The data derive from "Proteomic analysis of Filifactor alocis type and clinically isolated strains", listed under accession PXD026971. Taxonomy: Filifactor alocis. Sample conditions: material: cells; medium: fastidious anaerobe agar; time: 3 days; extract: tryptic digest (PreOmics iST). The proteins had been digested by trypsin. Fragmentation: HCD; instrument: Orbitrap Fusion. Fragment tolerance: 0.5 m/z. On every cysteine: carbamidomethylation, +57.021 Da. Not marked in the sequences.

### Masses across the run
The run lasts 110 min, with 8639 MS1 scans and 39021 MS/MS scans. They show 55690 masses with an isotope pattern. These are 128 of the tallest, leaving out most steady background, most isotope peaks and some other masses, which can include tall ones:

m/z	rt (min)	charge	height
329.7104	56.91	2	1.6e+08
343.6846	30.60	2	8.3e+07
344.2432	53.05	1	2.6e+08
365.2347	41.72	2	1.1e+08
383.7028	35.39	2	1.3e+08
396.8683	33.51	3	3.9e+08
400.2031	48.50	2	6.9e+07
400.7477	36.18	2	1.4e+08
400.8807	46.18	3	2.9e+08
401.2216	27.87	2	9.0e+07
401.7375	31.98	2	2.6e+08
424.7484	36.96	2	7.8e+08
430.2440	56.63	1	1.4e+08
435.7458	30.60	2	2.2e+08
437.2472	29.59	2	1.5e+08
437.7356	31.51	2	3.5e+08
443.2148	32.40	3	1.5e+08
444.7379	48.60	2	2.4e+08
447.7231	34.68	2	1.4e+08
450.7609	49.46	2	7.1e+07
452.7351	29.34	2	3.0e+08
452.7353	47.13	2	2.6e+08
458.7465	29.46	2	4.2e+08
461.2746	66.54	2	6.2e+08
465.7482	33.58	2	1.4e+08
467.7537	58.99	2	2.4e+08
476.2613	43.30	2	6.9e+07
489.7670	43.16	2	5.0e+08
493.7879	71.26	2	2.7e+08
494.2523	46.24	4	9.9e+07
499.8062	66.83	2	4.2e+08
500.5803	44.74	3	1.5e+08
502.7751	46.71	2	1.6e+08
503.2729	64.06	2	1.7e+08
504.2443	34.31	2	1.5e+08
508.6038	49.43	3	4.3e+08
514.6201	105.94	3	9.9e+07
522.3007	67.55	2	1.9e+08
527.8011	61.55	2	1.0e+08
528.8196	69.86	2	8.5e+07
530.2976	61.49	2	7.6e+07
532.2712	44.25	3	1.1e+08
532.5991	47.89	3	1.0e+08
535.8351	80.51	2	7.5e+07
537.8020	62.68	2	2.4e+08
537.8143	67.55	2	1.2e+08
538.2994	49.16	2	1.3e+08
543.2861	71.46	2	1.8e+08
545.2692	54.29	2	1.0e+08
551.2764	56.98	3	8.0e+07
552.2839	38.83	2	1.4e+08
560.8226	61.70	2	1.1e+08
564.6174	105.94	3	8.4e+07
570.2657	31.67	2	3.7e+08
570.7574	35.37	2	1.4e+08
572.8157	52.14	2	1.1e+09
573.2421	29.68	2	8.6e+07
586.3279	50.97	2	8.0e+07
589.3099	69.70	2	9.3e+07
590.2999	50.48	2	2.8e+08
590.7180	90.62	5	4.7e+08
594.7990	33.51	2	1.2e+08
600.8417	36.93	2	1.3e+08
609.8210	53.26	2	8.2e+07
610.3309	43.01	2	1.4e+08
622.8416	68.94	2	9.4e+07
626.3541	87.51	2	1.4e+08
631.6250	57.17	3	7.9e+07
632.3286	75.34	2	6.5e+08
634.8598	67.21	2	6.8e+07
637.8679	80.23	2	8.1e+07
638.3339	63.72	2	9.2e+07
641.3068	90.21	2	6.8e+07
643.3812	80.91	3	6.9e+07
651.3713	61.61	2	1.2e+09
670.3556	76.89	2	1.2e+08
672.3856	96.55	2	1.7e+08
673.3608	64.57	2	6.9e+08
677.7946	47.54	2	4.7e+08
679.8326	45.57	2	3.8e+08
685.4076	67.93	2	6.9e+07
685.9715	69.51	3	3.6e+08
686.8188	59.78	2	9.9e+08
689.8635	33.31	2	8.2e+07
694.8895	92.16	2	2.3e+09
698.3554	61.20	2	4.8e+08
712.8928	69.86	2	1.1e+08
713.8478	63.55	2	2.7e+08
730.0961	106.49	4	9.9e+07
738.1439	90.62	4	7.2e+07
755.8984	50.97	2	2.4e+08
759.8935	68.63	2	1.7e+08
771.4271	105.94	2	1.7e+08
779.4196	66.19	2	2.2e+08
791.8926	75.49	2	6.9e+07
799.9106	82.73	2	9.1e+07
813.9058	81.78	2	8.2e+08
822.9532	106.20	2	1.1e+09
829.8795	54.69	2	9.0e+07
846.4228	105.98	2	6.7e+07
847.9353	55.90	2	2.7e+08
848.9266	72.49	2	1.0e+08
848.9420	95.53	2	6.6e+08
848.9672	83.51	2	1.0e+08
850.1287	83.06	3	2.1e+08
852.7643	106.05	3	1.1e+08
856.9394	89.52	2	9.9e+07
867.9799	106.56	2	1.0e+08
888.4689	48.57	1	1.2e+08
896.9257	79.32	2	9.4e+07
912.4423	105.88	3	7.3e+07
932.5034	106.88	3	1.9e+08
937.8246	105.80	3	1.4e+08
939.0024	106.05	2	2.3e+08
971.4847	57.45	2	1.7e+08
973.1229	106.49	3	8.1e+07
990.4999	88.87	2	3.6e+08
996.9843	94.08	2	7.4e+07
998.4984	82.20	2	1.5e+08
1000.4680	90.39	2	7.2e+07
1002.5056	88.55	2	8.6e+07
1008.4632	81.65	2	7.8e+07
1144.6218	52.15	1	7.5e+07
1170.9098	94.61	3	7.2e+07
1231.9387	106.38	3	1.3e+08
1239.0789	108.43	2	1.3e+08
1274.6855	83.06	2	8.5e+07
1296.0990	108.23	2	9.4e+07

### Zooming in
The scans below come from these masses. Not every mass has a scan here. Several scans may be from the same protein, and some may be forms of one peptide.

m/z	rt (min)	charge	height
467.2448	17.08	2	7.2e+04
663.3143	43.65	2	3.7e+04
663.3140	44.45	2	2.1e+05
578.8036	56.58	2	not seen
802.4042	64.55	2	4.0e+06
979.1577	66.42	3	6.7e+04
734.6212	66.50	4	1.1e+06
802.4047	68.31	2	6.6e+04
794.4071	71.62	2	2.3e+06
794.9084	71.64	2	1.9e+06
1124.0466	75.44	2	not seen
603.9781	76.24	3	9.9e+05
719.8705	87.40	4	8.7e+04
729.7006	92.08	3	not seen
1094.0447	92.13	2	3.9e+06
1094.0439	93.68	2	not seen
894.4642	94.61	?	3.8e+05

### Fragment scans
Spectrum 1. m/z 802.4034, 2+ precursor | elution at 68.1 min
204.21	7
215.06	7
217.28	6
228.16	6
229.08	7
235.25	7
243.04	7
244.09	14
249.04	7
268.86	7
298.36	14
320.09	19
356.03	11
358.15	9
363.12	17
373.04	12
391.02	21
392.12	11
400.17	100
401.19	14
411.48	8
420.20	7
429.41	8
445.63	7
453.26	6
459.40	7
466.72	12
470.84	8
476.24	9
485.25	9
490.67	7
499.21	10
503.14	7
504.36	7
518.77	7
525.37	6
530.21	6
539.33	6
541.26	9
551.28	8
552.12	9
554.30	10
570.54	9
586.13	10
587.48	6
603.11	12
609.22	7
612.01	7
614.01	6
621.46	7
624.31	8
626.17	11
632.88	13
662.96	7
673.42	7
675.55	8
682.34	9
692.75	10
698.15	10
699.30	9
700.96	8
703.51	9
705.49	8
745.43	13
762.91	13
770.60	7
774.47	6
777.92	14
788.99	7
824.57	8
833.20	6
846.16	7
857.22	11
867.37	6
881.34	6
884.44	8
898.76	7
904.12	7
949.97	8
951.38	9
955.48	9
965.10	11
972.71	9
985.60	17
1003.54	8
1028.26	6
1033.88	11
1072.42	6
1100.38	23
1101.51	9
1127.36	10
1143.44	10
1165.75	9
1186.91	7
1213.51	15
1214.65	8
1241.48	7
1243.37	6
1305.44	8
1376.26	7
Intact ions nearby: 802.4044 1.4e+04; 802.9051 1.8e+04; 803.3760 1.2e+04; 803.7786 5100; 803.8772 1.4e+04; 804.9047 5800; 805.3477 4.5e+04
Proposed sequence: GM[Oxidation]DAIDTGGAISVPVGK
Confidence in the match: very high, 99%
Next best: none found
From: ATP synthase subunit beta (atpD, D6GTR0)
Matched peaks:
| m/z | ion |
|---|---|
| 204.21 | y2 |
| 320.09 | b3 |
| 363.12 | a4 |
| 373.04 | b4-H2O |
| 391.02 | b4 |
| 400.17 | y4 |
| 401.19 | y4 M+1 |
| 476.24 | a5 |
| 499.21 | y5 |
| 586.13 | y6 |
| 682.34 | y7-NH3 |
| 867.37 | y10-NH3 |
| 884.44 | y10 |
| 985.60 | y11 |
| 1100.38 | y12 |
| 1101.51 | y12 M+1 |
| 1213.51 | y13 |
| 1214.65 | y13 M+1 |

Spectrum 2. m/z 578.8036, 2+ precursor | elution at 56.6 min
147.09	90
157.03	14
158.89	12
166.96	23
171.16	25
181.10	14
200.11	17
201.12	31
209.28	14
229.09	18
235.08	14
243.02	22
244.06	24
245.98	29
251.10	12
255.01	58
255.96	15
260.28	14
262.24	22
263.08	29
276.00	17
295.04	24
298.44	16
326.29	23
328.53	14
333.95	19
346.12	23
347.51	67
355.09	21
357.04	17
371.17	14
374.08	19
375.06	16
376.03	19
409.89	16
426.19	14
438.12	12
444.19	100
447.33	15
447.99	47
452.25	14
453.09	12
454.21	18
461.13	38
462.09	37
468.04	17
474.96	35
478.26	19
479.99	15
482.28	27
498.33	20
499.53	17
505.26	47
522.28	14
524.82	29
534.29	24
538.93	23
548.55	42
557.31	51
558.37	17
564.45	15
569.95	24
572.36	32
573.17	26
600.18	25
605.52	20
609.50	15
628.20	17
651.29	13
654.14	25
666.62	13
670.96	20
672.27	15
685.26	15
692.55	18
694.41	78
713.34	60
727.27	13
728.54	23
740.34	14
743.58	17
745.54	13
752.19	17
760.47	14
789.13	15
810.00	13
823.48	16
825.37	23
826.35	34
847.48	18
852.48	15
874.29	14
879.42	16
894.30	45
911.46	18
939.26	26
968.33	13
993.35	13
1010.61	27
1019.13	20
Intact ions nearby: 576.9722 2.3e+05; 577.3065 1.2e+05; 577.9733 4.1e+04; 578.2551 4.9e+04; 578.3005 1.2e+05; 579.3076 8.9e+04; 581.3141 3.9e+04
Proposed sequence: FDAEHLPSLK
Confidence in the match: very high, 99%
Next best: none found
From: ATP synthase subunit beta (atpD, D6GTR0)
Matched peaks:
| m/z | ion |
|---|---|
| 147.09 | y1 |
| 235.08 | a2 |
| 260.28 | y2 |
| 263.08 | b2 |
| 444.19 | y4 |
| 447.99 | y8^2 |
| 505.26 | y9^2 |
| 557.31 | y5 |
| 558.37 | y5 M+1 |
| 569.95 | precursor-H2O^2 |
| 600.18 | b5 |
| 694.41 | y6 |
| 713.34 | b6 |
| 823.48 | y7 |
| 879.42 | b8-H2O |
| 894.30 | y8 |

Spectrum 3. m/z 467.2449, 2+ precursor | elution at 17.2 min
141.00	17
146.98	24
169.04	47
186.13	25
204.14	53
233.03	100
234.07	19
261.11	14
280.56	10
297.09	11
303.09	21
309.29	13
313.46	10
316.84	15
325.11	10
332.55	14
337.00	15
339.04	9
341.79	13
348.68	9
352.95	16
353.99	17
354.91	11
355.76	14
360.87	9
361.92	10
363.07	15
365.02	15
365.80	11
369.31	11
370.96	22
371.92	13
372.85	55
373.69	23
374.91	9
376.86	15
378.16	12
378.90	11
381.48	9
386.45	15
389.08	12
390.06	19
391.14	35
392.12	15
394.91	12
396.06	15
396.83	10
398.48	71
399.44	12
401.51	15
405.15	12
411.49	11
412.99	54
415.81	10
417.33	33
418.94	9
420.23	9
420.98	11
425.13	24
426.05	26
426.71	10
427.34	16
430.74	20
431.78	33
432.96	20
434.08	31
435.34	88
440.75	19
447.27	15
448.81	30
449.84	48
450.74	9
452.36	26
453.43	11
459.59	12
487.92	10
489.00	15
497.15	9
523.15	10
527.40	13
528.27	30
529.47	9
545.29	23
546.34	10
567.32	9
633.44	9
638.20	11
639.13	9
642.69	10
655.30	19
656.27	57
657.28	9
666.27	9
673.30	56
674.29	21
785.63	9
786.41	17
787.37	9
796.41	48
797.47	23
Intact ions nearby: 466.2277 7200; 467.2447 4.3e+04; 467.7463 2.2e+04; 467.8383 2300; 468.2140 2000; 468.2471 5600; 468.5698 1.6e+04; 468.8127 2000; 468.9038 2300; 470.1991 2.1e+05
Proposed sequence: M[Oxidation]IQQNVGK
Confidence in the match: very high, 98%
Next best: none found
From: ATP synthase subunit beta (atpD, D6GTR0)
Matched peaks:
| m/z | ion |
|---|---|
| 146.98 | y1 |
| 204.14 | y2 |
| 233.03 | a2 |
| 261.11 | b2 |
| 303.09 | y3 |
| 389.08 | b3 |
| 417.33 | y4 |
| 545.29 | y5 |
| 546.34 | y5 M+1 |
| 673.30 | y6 |
| 674.29 | y6 M+1 |
| 786.41 | y7 |

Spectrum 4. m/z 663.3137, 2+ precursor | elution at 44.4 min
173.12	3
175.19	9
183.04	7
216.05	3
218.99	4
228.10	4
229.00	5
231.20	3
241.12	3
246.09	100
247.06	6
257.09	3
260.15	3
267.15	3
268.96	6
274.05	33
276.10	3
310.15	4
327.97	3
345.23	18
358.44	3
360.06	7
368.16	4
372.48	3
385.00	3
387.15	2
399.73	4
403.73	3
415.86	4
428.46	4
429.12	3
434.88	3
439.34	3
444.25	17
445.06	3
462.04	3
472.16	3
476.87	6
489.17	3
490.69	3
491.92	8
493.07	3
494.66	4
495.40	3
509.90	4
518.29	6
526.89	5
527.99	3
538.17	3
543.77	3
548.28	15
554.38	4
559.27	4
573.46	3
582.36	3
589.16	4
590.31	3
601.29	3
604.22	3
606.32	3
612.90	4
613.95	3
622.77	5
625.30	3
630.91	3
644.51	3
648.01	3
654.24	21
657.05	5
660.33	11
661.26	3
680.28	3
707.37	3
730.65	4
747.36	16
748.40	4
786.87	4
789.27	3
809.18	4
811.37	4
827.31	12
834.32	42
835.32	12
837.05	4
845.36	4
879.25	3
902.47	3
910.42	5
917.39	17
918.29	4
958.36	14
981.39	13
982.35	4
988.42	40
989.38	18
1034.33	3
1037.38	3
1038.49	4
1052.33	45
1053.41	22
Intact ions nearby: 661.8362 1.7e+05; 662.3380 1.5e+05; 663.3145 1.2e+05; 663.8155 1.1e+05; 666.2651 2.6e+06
Proposed sequence: CIAM[Oxidation]SSTDGLVR
Confidence in the match: very high, 99%
Next best: none found
From: ATP synthase subunit beta (atpD, D6GTR0)
Matched peaks:
| m/z | ion |
|---|---|
| 175.19 | y1 |
| 246.09 | a2 |
| 274.05 | b2 or y2 |
| 345.23 | b3 |
| 387.15 | y3 |
| 444.25 | y4 |
| 445.06 | y4 M+1 |
| 559.27 | y5 |
| 654.24 | precursor-H2O^2 |
| 660.33 | y6 |
| 661.26 | y6 M+1 |
| 747.36 | y7 |
| 748.40 | y7 M+1 |
| 834.32 | y8 |
| 835.32 | y8 M+1 |
| 981.39 | y9 |
| 982.35 | y9 M+1 |
| 1052.33 | b10 or y10 |

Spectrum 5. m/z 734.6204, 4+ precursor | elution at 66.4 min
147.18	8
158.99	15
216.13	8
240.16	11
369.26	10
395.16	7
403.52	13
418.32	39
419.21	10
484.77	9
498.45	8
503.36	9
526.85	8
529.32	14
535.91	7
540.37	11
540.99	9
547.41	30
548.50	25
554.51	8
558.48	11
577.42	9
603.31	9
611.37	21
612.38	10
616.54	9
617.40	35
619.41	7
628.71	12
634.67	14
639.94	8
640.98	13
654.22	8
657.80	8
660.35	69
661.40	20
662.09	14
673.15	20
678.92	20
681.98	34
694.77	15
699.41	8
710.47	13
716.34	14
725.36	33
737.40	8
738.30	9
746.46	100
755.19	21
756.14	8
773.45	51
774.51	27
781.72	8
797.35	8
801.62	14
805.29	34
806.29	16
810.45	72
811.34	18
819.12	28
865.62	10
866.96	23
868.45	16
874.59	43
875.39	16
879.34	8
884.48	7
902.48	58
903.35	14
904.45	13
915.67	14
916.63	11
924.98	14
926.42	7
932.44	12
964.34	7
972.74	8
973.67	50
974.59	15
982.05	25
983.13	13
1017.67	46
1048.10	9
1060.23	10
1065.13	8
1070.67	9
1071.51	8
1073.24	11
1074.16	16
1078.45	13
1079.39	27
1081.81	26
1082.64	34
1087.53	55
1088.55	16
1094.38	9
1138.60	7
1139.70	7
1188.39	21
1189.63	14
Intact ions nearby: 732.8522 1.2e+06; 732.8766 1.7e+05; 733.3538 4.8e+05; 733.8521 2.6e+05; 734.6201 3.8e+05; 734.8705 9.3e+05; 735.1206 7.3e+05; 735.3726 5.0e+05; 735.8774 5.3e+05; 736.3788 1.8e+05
Proposed sequence: WPIHRDPPAYEEQQTNAEILETGIK
Confidence in the match: very high, 99%
Next best: none found
From: ATP synthase subunit beta (atpD, D6GTR0)
Matched peaks:
| m/z | ion |
|---|---|
| 147.18 | y1 |
| 369.26 | a3 |
| 418.32 | y4 |
| 419.21 | y4 M+1 |
| 535.91 | b9^2 |
| 547.41 | y5 |
| 617.40 | b10^2 |
| 660.35 | y6 |
| 661.40 | y6 M+1 |
| 681.98 | b11^2 |
| 746.46 | b12^2 |
| 773.45 | y7 |
| 774.51 | y7 M+1 |
| 797.35 | b20^3 |
| 801.62 | y21^3 or b13-H2O^2 |
| 805.29 | b6 |
| 806.29 | b6 M+1 |
| 810.45 | b13^2 |
| 874.59 | b14^2 |
| 902.48 | y8 or b7 |
| 973.67 | y9 |
| 974.59 | y9 M+1 |
| 982.05 | b16^2 |
| 1017.67 | y18^2 or b17^2 |
| 1087.53 | y10 |
| 1088.55 | y10 M+1 |
| 1138.60 | b19^2 |

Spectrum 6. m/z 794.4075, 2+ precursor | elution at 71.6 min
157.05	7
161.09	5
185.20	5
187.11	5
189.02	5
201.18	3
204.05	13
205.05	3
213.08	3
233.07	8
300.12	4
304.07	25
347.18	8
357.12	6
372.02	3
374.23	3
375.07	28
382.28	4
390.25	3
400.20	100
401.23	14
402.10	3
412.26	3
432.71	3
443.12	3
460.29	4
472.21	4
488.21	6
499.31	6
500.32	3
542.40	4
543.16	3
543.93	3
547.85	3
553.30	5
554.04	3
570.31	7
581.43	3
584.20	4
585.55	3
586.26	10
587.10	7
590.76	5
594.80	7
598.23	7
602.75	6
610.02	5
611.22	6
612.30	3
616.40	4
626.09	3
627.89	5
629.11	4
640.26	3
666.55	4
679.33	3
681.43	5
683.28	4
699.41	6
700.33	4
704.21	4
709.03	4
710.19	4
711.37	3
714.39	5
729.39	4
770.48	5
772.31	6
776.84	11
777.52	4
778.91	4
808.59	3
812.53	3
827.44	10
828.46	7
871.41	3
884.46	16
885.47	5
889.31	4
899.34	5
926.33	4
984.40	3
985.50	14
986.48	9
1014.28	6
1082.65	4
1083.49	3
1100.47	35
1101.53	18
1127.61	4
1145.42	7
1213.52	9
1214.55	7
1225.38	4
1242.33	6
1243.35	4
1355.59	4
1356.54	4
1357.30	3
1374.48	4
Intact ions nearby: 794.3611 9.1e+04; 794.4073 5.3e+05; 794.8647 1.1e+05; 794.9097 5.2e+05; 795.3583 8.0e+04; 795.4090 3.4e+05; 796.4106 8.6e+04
Against scan 1, the neutral mass is about 15.99 Da lighter. Recurring here: that scan's y2, y4, y5, y6, y10, y11, y12 and y13. Moved by the same mass: scan 1's b3 to 304.07, b4 to 375.07.
Proposed sequence: GMDAIDTGGAISVPVGK
Confidence in the match: very high, 99%
Next best: none found
From: ATP synthase subunit beta (atpD, D6GTR0)
Matched peaks:
| m/z | ion |
|---|---|
| 161.09 | a2 |
| 189.02 | b2 |
| 204.05 | y2 |
| 304.07 | b3 |
| 357.12 | b4-H2O |
| 375.07 | b4 |
| 400.20 | y4 |
| 401.23 | y4 M+1 |
| 488.21 | b5 |
| 499.31 | y5 |
| 586.26 | y6 |
| 681.43 | y7-H2O |
| 699.41 | y7 |
| 704.21 | b7 |
| 770.48 | y8 |
| 827.44 | y9 |
| 884.46 | y10 |
| 885.47 | y10 M+1 |
| 889.31 | b10 |
| 984.40 | b11-H2O |
| 985.50 | y11 |
| 986.48 | y11 M+1 |
| 1100.47 | y12 |
| 1101.53 | y12 M+1 |
| 1213.52 | y13 |
| 1214.55 | y13 M+1 |

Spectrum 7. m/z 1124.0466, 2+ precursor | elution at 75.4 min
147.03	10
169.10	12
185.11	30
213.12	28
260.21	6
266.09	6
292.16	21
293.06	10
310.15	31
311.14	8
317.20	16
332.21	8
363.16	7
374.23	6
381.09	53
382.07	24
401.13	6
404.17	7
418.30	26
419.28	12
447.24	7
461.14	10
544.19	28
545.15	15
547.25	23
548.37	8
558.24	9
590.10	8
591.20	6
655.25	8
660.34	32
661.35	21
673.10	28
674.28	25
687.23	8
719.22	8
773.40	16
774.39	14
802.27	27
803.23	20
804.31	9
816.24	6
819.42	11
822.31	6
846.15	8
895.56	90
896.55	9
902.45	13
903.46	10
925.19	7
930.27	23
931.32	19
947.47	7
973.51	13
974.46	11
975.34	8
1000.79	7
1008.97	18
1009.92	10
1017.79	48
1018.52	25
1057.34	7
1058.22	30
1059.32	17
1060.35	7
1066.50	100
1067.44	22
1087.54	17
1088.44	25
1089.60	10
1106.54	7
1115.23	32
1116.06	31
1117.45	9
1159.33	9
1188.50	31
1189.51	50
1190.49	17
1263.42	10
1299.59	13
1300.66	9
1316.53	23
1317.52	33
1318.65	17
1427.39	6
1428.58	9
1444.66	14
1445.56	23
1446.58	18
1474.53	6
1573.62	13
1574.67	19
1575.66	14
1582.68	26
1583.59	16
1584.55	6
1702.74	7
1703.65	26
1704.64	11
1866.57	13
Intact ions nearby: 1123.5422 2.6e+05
Proposed sequence: DPPAYEEQQTNAEILETGIK selected as M+1
Confidence in the match: moderate, 70%
Next best: DPPAYEEQQTN[Deamidated]AEILETGIK, very low, 25%
The extra dalton could be deamidation or an isotope peak.
From: ATP synthase subunit beta (atpD, D6GTR0)
Matched peaks for the first candidate:
| m/z | ion |
|---|---|
| 147.03 | y1 |
| 185.11 | a2 |
| 213.12 | b2 |
| 260.21 | y2 |
| 292.16 | b3-H2O |
| 310.15 | b3 |
| 317.20 | y3 |
| 363.16 | b4-H2O |
| 381.09 | b4 |
| 401.13 | y4-NH3 |
| 418.30 | y4 |
| 544.19 | b5 |
| 547.25 | y5 |
| 548.37 | y5 M+1 |
| 655.25 | b6-H2O |
| 660.34 | y6 |
| 673.10 | b6 |
| 773.40 | y7 |
| 802.27 | b7 |
| 902.45 | y8 |
| 930.27 | b8 |
| 973.51 | y9 |
| 1017.79 | y18^2 |
| 1058.22 | b9 |
| 1059.32 | b9 M+1 |
| 1066.50 | y19^2 |
| 1087.54 | y10 |
| 1159.33 | b10 |
| 1188.50 | y11 |
| 1299.59 | y12-NH3 |
| 1300.66 | y12-NH3 M+1 |
| 1316.53 | y12 |
| 1444.66 | y13 |
| 1573.62 | y14 |
| 1702.74 | y15 |

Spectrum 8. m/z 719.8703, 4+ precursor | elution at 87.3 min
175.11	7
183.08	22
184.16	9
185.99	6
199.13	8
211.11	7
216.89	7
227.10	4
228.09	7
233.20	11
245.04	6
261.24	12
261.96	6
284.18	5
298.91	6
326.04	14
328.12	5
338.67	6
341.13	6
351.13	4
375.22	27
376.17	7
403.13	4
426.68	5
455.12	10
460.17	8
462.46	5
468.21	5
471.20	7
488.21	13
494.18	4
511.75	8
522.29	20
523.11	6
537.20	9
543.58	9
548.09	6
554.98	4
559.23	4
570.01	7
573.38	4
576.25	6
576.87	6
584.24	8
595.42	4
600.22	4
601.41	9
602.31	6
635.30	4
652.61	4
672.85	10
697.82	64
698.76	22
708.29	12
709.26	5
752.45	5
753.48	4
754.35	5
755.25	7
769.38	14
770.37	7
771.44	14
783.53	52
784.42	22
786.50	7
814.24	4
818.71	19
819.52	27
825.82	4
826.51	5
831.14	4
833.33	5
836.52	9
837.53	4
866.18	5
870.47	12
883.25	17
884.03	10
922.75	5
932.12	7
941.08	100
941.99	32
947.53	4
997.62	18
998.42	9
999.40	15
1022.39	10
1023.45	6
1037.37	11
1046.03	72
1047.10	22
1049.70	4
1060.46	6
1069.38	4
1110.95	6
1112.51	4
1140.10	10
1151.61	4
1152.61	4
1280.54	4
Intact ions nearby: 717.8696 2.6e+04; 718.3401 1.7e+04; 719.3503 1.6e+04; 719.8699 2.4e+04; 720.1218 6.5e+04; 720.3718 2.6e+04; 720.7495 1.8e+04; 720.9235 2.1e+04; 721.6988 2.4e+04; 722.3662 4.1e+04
Proposed sequence: IFNLLGQPIDEAGDLEEGEKWPIHR
Confidence in the match: very high, 99%
Next best: none found
From: ATP synthase subunit beta (atpD, D6GTR0)
Matched peaks:
| m/z | ion |
|---|---|
| 175.11 | y1 |
| 233.20 | a2 |
| 261.24 | b2 |
| 375.22 | b3 |
| 376.17 | b3 M+1 |
| 471.20 | b4-NH3 |
| 488.21 | b4 |
| 522.29 | y4 |
| 523.11 | y4 M+1 |
| 584.24 | b5-NH3 |
| 601.41 | b5 |
| 697.82 | y18^3 |
| 708.29 | y5 |
| 709.26 | y5 M+1 |
| 769.38 | b7-NH3 |
| 770.37 | b7-NH3 M+1 |
| 783.53 | y13^2 |
| 786.50 | b7 |
| 836.52 | y6 |
| 837.53 | y6 M+1 |
| 883.25 | y15^2 or b8 |
| 941.08 | y16^2 |
| 997.62 | y17^2 |
| 1022.39 | y8 |
| 1023.45 | y8 M+1 |
| 1046.03 | y18^2 |
| 1151.61 | y9 |
| 1280.54 | y10 |

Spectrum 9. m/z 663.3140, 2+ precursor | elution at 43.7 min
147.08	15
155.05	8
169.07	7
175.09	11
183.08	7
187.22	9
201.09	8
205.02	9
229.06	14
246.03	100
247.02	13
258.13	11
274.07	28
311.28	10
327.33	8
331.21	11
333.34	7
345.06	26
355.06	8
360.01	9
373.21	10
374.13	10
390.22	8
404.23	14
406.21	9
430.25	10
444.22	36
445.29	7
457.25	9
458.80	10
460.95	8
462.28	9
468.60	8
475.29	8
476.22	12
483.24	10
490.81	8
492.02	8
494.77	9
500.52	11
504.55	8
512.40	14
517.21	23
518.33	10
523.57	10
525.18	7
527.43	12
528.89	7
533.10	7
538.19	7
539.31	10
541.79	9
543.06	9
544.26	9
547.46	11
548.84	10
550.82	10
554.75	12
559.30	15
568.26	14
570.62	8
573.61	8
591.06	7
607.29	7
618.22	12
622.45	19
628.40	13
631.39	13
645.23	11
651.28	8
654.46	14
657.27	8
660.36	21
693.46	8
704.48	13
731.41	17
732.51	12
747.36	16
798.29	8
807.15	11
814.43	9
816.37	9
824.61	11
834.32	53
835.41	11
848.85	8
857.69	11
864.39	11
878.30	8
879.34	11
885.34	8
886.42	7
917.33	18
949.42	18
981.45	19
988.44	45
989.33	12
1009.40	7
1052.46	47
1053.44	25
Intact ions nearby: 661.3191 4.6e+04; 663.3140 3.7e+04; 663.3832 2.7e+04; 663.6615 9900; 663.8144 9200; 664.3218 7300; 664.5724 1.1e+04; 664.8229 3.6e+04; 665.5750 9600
The same precursor as scan 4. Shared peaks include that scan's b3, y1, y4, y5, y6, y7, y8 and y9.
Proposed sequence: CIAM[Oxidation]SSTDGLVR
Confidence in the match: very high, 99%
Next best: none found
From: ATP synthase subunit beta (atpD, D6GTR0)
Matched peaks:
| m/z | ion |
|---|---|
| 175.09 | y1 |
| 246.03 | a2 |
| 274.07 | b2 or y2 |
| 345.06 | b3 |
| 374.13 | y7^2 |
| 444.22 | y4 |
| 445.29 | y4 M+1 |
| 559.30 | y5 |
| 654.46 | precursor-H2O^2 |
| 660.36 | y6 |
| 747.36 | y7 |
| 816.37 | y8-H2O |
| 834.32 | y8 |
| 835.41 | y8 M+1 |
| 981.45 | y9 |
| 1052.46 | y10 |
| 1053.44 | y10 M+1 |

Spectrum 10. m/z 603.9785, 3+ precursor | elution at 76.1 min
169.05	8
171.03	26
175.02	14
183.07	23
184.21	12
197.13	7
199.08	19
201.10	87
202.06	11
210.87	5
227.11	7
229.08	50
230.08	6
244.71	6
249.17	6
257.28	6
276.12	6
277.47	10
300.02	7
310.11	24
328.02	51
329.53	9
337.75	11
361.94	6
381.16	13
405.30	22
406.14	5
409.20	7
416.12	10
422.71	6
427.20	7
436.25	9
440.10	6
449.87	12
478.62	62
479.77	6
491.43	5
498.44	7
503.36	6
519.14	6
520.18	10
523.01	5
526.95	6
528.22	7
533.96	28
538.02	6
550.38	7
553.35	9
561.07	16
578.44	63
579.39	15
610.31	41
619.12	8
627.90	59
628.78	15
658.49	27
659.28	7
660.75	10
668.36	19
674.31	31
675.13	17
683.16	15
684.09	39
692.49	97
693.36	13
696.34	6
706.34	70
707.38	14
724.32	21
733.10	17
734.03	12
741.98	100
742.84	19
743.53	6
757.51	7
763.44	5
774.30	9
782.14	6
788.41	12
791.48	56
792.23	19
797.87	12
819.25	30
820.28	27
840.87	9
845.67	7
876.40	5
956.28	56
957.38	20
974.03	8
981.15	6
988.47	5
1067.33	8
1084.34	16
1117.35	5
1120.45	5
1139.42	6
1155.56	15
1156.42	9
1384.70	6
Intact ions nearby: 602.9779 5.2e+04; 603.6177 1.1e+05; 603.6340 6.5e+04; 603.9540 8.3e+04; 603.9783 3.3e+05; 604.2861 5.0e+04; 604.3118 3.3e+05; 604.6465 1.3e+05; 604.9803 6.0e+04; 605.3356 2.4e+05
Proposed sequence: EVVVEVAQHIGEDMVR
Confidence in the match: very high, 99%
Next best: none found
From: ATP synthase subunit beta (atpD, D6GTR0)
Matched peaks:
| m/z | ion |
|---|---|
| 175.02 | y1 |
| 201.10 | a2 |
| 229.08 | b2 |
| 300.02 | a3 |
| 310.11 | b3-H2O |
| 328.02 | b3 |
| 405.30 | y3 |
| 406.14 | y3 M+1 |
| 409.20 | b4-H2O |
| 427.20 | b4 |
| 478.62 | y8^2 |
| 520.18 | y4 |
| 561.07 | y15^3 |
| 578.44 | y10^2 |
| 627.90 | y11^2 |
| 692.49 | y12^2 |
| 706.34 | y6 |
| 707.38 | y6 M+1 |
| 741.98 | y13^2 |
| 791.48 | y14^2 |
| 819.25 | y7 |
| 840.87 | y15^2 |
| 956.28 | y8 |
| 957.38 | y8 M+1 |
| 1084.34 | y9 |
| 1155.56 | y10 |
| 1156.42 | y10 M+1 |

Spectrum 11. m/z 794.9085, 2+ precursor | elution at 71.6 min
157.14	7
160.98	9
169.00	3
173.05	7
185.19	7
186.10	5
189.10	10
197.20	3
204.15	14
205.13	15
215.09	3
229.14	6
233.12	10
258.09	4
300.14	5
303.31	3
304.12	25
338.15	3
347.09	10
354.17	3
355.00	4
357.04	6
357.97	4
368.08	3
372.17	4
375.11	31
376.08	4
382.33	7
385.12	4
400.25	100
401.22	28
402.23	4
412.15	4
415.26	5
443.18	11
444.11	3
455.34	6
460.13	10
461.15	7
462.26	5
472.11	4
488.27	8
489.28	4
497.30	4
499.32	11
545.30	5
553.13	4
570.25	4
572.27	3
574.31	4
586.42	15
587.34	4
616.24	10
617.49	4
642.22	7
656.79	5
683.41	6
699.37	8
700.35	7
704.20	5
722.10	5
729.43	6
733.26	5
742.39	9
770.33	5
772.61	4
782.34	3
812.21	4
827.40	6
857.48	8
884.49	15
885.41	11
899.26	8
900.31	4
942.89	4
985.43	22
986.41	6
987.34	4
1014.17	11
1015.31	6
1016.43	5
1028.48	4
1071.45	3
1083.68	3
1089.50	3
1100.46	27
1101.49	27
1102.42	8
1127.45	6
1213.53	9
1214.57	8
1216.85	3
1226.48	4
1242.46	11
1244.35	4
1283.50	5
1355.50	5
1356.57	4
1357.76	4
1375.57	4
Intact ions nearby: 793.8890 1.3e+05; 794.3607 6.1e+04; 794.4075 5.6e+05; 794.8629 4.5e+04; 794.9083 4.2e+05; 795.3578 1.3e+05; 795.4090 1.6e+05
Proposed sequence: GMDAIDTGGAISVPVGK selected as M+1
Confidence in the match: very high, 99%
Next best: none found
From: ATP synthase subunit beta (atpD, D6GTR0)
Matched peaks:
| m/z | ion |
|---|---|
| 160.98 | a2 |
| 189.10 | b2 |
| 204.15 | y2 |
| 303.31 | y3 |
| 304.12 | b3 |
| 347.09 | a4 |
| 357.04 | b4-H2O |
| 375.11 | b4 |
| 376.08 | b4 M+1 |
| 382.33 | y4-H2O |
| 400.25 | y4 |
| 401.22 | y4 M+1 |
| 460.13 | a5 |
| 488.27 | b5 |
| 489.28 | b5 M+1 |
| 499.32 | y5 |
| 586.42 | y6 |
| 587.34 | y6 M+1 |
| 699.37 | y7 |
| 704.20 | b7 |
| 827.40 | y9 |
| 884.49 | y10 |
| 985.43 | y11 or b11-NH3 |
| 1071.45 | b12-H2O |
| 1089.50 | b12 |
| 1100.46 | y12 |
| 1213.53 | y13 |
| 1214.57 | y13 M+1 |

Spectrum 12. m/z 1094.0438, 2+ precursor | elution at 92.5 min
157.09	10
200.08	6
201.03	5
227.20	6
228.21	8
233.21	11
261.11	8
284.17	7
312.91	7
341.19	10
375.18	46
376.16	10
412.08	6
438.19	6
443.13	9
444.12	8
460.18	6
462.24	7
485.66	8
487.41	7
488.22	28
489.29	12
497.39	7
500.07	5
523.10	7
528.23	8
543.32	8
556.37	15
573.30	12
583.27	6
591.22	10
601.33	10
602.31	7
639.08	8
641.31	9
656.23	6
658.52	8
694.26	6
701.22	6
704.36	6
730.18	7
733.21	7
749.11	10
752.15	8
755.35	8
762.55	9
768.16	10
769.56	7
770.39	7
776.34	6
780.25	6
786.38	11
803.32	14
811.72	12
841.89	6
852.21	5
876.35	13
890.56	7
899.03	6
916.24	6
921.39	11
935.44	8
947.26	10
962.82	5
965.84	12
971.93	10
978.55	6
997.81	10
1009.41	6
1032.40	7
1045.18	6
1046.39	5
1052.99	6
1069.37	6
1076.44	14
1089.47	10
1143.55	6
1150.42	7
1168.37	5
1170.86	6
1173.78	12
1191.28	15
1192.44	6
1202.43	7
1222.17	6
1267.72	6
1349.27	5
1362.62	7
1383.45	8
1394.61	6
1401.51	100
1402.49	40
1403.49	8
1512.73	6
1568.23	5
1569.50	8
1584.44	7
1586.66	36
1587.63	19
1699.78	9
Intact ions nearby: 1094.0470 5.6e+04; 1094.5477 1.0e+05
Relative to scan 8, this peptide measures about 689.38 Da lighter. The peaks in common include that scan's b2, b3, b4, b5 and b7. Moved by the same mass: scan 8's y9 to 462.24 (y4 here), y10 to 591.22 (y5 here).
Proposed sequence: IFNLLGQPIDEAGDLEEGEK
Confidence in the match: very high, 99%
Next best: none found
From: ATP synthase subunit beta (atpD, D6GTR0)
Matched peaks:
| m/z | ion |
|---|---|
| 233.21 | a2 |
| 261.11 | b2 |
| 375.18 | b3 |
| 376.16 | b3 M+1 |
| 460.18 | a4 |
| 462.24 | y4 |
| 488.22 | b4 |
| 489.29 | b4 M+1 |
| 573.30 | a5 |
| 583.27 | b5-H2O |
| 591.22 | y5 |
| 601.33 | b5 |
| 641.31 | b6-NH3 |
| 704.36 | y6 |
| 786.38 | b7 |
| 876.35 | y8 |
| 947.26 | y9 |
| 978.55 | b9-H2O |
| 1076.44 | y10 |
| 1401.51 | y13 |
| 1402.49 | y13 M+1 |
| 1586.66 | y15 |
| 1587.63 | y15 M+1 |
| 1699.78 | y16 |

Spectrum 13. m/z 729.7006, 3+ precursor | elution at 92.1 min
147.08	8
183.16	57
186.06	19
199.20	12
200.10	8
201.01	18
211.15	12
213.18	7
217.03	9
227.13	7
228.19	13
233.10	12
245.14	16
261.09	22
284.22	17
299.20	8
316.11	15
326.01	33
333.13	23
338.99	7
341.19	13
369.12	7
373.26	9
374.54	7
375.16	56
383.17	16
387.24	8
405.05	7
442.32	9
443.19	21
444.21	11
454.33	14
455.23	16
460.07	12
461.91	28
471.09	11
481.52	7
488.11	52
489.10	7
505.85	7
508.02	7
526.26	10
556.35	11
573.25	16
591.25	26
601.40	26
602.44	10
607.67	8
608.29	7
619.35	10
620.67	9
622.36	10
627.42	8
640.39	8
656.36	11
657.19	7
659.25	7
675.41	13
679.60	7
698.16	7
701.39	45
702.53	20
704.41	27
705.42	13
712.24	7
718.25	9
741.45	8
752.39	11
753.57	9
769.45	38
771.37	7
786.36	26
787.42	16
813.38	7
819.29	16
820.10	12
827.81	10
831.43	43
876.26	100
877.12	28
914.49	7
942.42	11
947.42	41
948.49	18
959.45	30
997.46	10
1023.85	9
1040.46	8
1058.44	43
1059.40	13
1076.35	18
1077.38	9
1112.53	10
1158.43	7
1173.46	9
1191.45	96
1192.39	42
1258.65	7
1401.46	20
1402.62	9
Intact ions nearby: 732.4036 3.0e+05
Same neutral mass as scan 12, at another charge and at about the same time. Shared peaks include scan 12's b5, b7, y5, y6, y8, y9, y10 and y13.
Proposed sequence: IFNLLGQPIDEAGDLEEGEK
Confidence in the match: very high, 99%
Next best: none found
From: ATP synthase subunit beta (atpD, D6GTR0)
Matched peaks:
| m/z | ion |
|---|---|
| 147.08 | y1 |
| 233.10 | a2 |
| 261.09 | b2 |
| 316.11 | y3-NH3 |
| 333.13 | y3 |
| 375.16 | b3 |
| 488.11 | b4 |
| 489.10 | b4 M+1 |
| 556.35 | b10^2 |
| 573.25 | y5-H2O |
| 591.25 | y5 |
| 601.40 | b5 |
| 602.44 | b5 M+1 |
| 640.39 | b6-H2O |
| 656.36 | b12^2 |
| 701.39 | y13^2 |
| 704.41 | y6 |
| 705.42 | y6 M+1 |
| 769.45 | b7-NH3 |
| 786.36 | b7 |
| 787.42 | b7 M+1 |
| 819.29 | y7 |
| 876.26 | y8 |
| 877.12 | y8 M+1 |
| 947.42 | y9 |
| 948.49 | y9 M+1 |
| 1076.35 | y10 |
| 1077.38 | y10 M+1 |
| 1173.46 | y11-H2O |
| 1191.45 | y11 |
| 1192.39 | y11 M+1 |
| 1401.46 | y13 |
| 1402.62 | y13 M+1 |

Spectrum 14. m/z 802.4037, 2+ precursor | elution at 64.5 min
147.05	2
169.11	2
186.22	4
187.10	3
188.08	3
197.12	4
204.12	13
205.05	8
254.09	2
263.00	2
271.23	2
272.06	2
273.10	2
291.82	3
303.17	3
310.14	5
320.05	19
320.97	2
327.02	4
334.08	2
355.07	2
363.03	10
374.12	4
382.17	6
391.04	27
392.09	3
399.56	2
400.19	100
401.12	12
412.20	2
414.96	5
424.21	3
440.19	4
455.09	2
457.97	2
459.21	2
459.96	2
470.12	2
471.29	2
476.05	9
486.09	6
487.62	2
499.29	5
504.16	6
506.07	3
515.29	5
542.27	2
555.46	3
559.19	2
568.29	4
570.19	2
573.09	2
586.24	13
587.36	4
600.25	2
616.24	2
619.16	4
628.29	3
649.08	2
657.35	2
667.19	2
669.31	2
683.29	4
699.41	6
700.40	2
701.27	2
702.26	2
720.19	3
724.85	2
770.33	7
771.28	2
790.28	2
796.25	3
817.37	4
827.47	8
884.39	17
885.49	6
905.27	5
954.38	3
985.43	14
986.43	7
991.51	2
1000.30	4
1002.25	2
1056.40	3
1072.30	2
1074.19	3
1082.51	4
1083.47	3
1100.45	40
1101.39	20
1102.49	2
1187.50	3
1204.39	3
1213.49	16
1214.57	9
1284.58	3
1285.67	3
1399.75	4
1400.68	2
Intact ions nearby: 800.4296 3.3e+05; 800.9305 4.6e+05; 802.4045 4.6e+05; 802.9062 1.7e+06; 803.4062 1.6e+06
The same precursor as scan 1, but 4 min earlier. The peaks in common include that scan's y2, y4, y5, y6, y10, y11, y12 and y13.
Proposed sequence: GM[Oxidation]DAIDTGGAISVPVGK
Confidence in the match: very high, 99%
Next best: none found
From: ATP synthase subunit beta (atpD, D6GTR0)
Matched peaks:
| m/z | ion |
|---|---|
| 147.05 | y1 |
| 204.12 | y2 |
| 303.17 | y3 |
| 320.05 | b3 |
| 363.03 | a4 |
| 382.17 | y4-H2O |
| 391.04 | b4 |
| 392.09 | b4 M+1 |
| 400.19 | y4 |
| 401.12 | y4 M+1 |
| 476.05 | a5 |
| 486.09 | b5-H2O |
| 499.29 | y5 |
| 504.16 | b5 |
| 568.29 | y6-H2O |
| 586.24 | y6 |
| 587.36 | y6 M+1 |
| 619.16 | b6 |
| 699.41 | y7 |
| 720.19 | b7 |
| 770.33 | y8 |
| 771.28 | y8 M+1 |
| 827.47 | y9 |
| 884.39 | y10 |
| 885.49 | y10 M+1 |
| 905.27 | b10 |
| 985.43 | y11 |
| 986.43 | y11 M+1 |
| 1000.30 | b11-H2O |
| 1082.51 | y12-H2O |
| 1100.45 | y12 |
| 1101.39 | y12 M+1 |
| 1204.39 | b13 |
| 1213.49 | y13 |
| 1214.57 | y13 M+1 |
| 1399.75 | y15 |

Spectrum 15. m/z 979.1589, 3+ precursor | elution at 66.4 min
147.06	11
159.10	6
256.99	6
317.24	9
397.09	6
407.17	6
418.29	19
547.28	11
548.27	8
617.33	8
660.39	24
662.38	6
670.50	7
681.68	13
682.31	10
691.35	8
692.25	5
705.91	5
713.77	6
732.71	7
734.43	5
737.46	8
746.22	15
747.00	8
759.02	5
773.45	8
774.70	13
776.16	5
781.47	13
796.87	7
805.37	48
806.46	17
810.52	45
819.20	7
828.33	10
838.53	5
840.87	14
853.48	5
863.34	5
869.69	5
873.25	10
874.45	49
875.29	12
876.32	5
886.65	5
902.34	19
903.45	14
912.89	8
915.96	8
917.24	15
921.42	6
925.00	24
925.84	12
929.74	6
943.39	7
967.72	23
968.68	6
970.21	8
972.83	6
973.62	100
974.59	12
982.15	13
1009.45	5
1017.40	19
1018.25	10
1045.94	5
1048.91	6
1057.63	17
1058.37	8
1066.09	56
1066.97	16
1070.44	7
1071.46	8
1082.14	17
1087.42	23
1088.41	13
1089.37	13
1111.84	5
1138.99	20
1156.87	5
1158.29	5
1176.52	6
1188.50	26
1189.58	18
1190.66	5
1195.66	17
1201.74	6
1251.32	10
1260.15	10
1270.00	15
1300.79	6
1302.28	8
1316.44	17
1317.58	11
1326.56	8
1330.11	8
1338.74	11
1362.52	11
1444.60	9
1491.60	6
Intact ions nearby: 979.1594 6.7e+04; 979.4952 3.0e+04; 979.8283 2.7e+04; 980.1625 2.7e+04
The same neutral mass as scan 5, in a different charge state and at about the same time. Recurring here: that scan's b16^2, b19^2, y1, y4, y5, y6, y7 and y10.
Proposed sequence: WPIHRDPPAYEEQQTNAEILETGIK
Confidence in the match: very high, 99%
Next best: none found
From: ATP synthase subunit beta (atpD, D6GTR0)
Matched peaks:
| m/z | ion |
|---|---|
| 147.06 | y1 |
| 317.24 | y3 |
| 397.09 | b3 |
| 418.29 | y4 |
| 547.28 | y5 |
| 617.33 | b10^2 |
| 660.39 | y6 |
| 681.68 | b11^2 |
| 746.22 | b12^2 |
| 773.45 | y7 |
| 805.37 | b6 |
| 806.46 | b6 M+1 |
| 810.52 | b13^2 |
| 874.45 | b14^2 |
| 902.34 | y8 or b7 |
| 917.24 | y24^3 |
| 982.15 | b16^2 |
| 1017.40 | y18^2 or b17^2 |
| 1066.09 | y19^2 |
| 1082.14 | b18^2 |
| 1087.42 | y10 |
| 1088.41 | y10 M+1 |
| 1138.99 | b19^2 |
| 1188.50 | y11 |
| 1189.58 | y11 M+1 |
| 1201.74 | y21^2 |
| 1270.00 | y22^2 |
| 1316.44 | y12 |
| 1317.58 | y12 M+1 |
| 1326.56 | y23^2 |
| 1338.74 | b23^2 |
| 1362.52 | b11 |
| 1444.60 | y13 |
| 1491.60 | b12 |

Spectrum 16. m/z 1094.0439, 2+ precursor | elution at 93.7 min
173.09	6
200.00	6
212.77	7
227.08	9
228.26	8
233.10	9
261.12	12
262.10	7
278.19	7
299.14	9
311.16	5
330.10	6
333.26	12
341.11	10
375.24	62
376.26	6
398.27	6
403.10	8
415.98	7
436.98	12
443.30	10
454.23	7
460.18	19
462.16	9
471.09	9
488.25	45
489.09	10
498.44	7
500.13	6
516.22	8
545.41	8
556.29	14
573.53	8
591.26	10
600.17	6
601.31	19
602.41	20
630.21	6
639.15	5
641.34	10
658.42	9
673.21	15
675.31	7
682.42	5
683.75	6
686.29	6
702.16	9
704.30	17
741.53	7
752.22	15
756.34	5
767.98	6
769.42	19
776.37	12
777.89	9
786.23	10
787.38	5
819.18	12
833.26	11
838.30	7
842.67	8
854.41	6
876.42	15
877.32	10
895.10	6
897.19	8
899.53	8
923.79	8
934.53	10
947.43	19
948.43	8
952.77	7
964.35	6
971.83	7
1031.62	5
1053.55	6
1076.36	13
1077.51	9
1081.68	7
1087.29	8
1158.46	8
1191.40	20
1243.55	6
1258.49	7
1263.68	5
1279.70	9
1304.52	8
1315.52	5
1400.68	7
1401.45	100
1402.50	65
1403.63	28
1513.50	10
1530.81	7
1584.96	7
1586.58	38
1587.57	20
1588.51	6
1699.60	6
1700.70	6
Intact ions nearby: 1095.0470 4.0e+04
The same precursor as scan 12. The peaks in common include that scan's y4, y5, y6, y8, y9, y10, y13 and y15.
Proposed sequence: IFNLLGQPIDEAGDLEEGEK
Confidence in the match: very high, 99%
Next best: none found
From: ATP synthase subunit beta (atpD, D6GTR0)
Matched peaks:
| m/z | ion |
|---|---|
| 233.10 | a2 |
| 261.12 | b2 |
| 333.26 | y3 |
| 375.24 | b3 |
| 376.26 | b3 M+1 |
| 460.18 | a4 |
| 462.16 | y4 |
| 471.09 | b4-NH3 |
| 488.25 | b4 |
| 489.09 | b4 M+1 |
| 591.26 | y5 |
| 601.31 | b5 |
| 630.21 | a6 |
| 641.34 | b6-NH3 |
| 658.42 | b6 |
| 686.29 | y6-H2O |
| 704.30 | y6 |
| 769.42 | b7-NH3 |
| 786.23 | b7 |
| 787.38 | b7 M+1 |
| 819.18 | y7 |
| 876.42 | y8 |
| 877.32 | y8 M+1 |
| 947.43 | y9 |
| 948.43 | y9 M+1 |
| 1076.36 | y10 |
| 1077.51 | y10 M+1 |
| 1191.40 | y11 |
| 1304.52 | y12 |
| 1401.45 | y13 |
| 1402.50 | y13 M+1 |
| 1586.58 | y15 |
| 1587.57 | y15 M+1 |

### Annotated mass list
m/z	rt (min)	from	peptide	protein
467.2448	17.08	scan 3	M[Oxidation]IQQNVGK	atpD
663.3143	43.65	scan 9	CIAM[Oxidation]SSTDGLVR	atpD
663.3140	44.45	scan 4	CIAM[Oxidation]SSTDGLVR	atpD
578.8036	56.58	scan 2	FDAEHLPSLK	atpD
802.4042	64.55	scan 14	GM[Oxidation]DAIDTGGAISVPVGK	atpD
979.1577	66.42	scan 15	WPIHRDPPAYEEQQTNAEILETGIK	atpD
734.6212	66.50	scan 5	WPIHRDPPAYEEQQTNAEILETGIK	atpD
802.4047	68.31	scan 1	GM[Oxidation]DAIDTGGAISVPVGK	atpD
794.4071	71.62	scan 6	GMDAIDTGGAISVPVGK	atpD
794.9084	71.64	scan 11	GMDAIDTGGAISVPVGK selected as M+1	atpD
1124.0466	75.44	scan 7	DPPAYEEQQTNAEILETGIK selected as M+1 (uncertain)	atpD
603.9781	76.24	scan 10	EVVVEVAQHIGEDMVR	atpD
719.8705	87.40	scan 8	IFNLLGQPIDEAGDLEEGEKWPIHR	atpD
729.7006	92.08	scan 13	IFNLLGQPIDEAGDLEEGEK	atpD
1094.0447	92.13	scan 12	IFNLLGQPIDEAGDLEEGEK	atpD
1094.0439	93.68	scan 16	IFNLLGQPIDEAGDLEEGEK	atpD
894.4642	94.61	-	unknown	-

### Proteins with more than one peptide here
- Scans 1, 2, 3, 4, 5, 6, 7, 8, 9, 10, 11, 12, 13, 14, 15 and 16: 9 peptides of ATP synthase subunit beta (atpD, D6GTR0). These scans cover residues 1-8, 21-30, 41-85 and 91-135 of its 465 residues.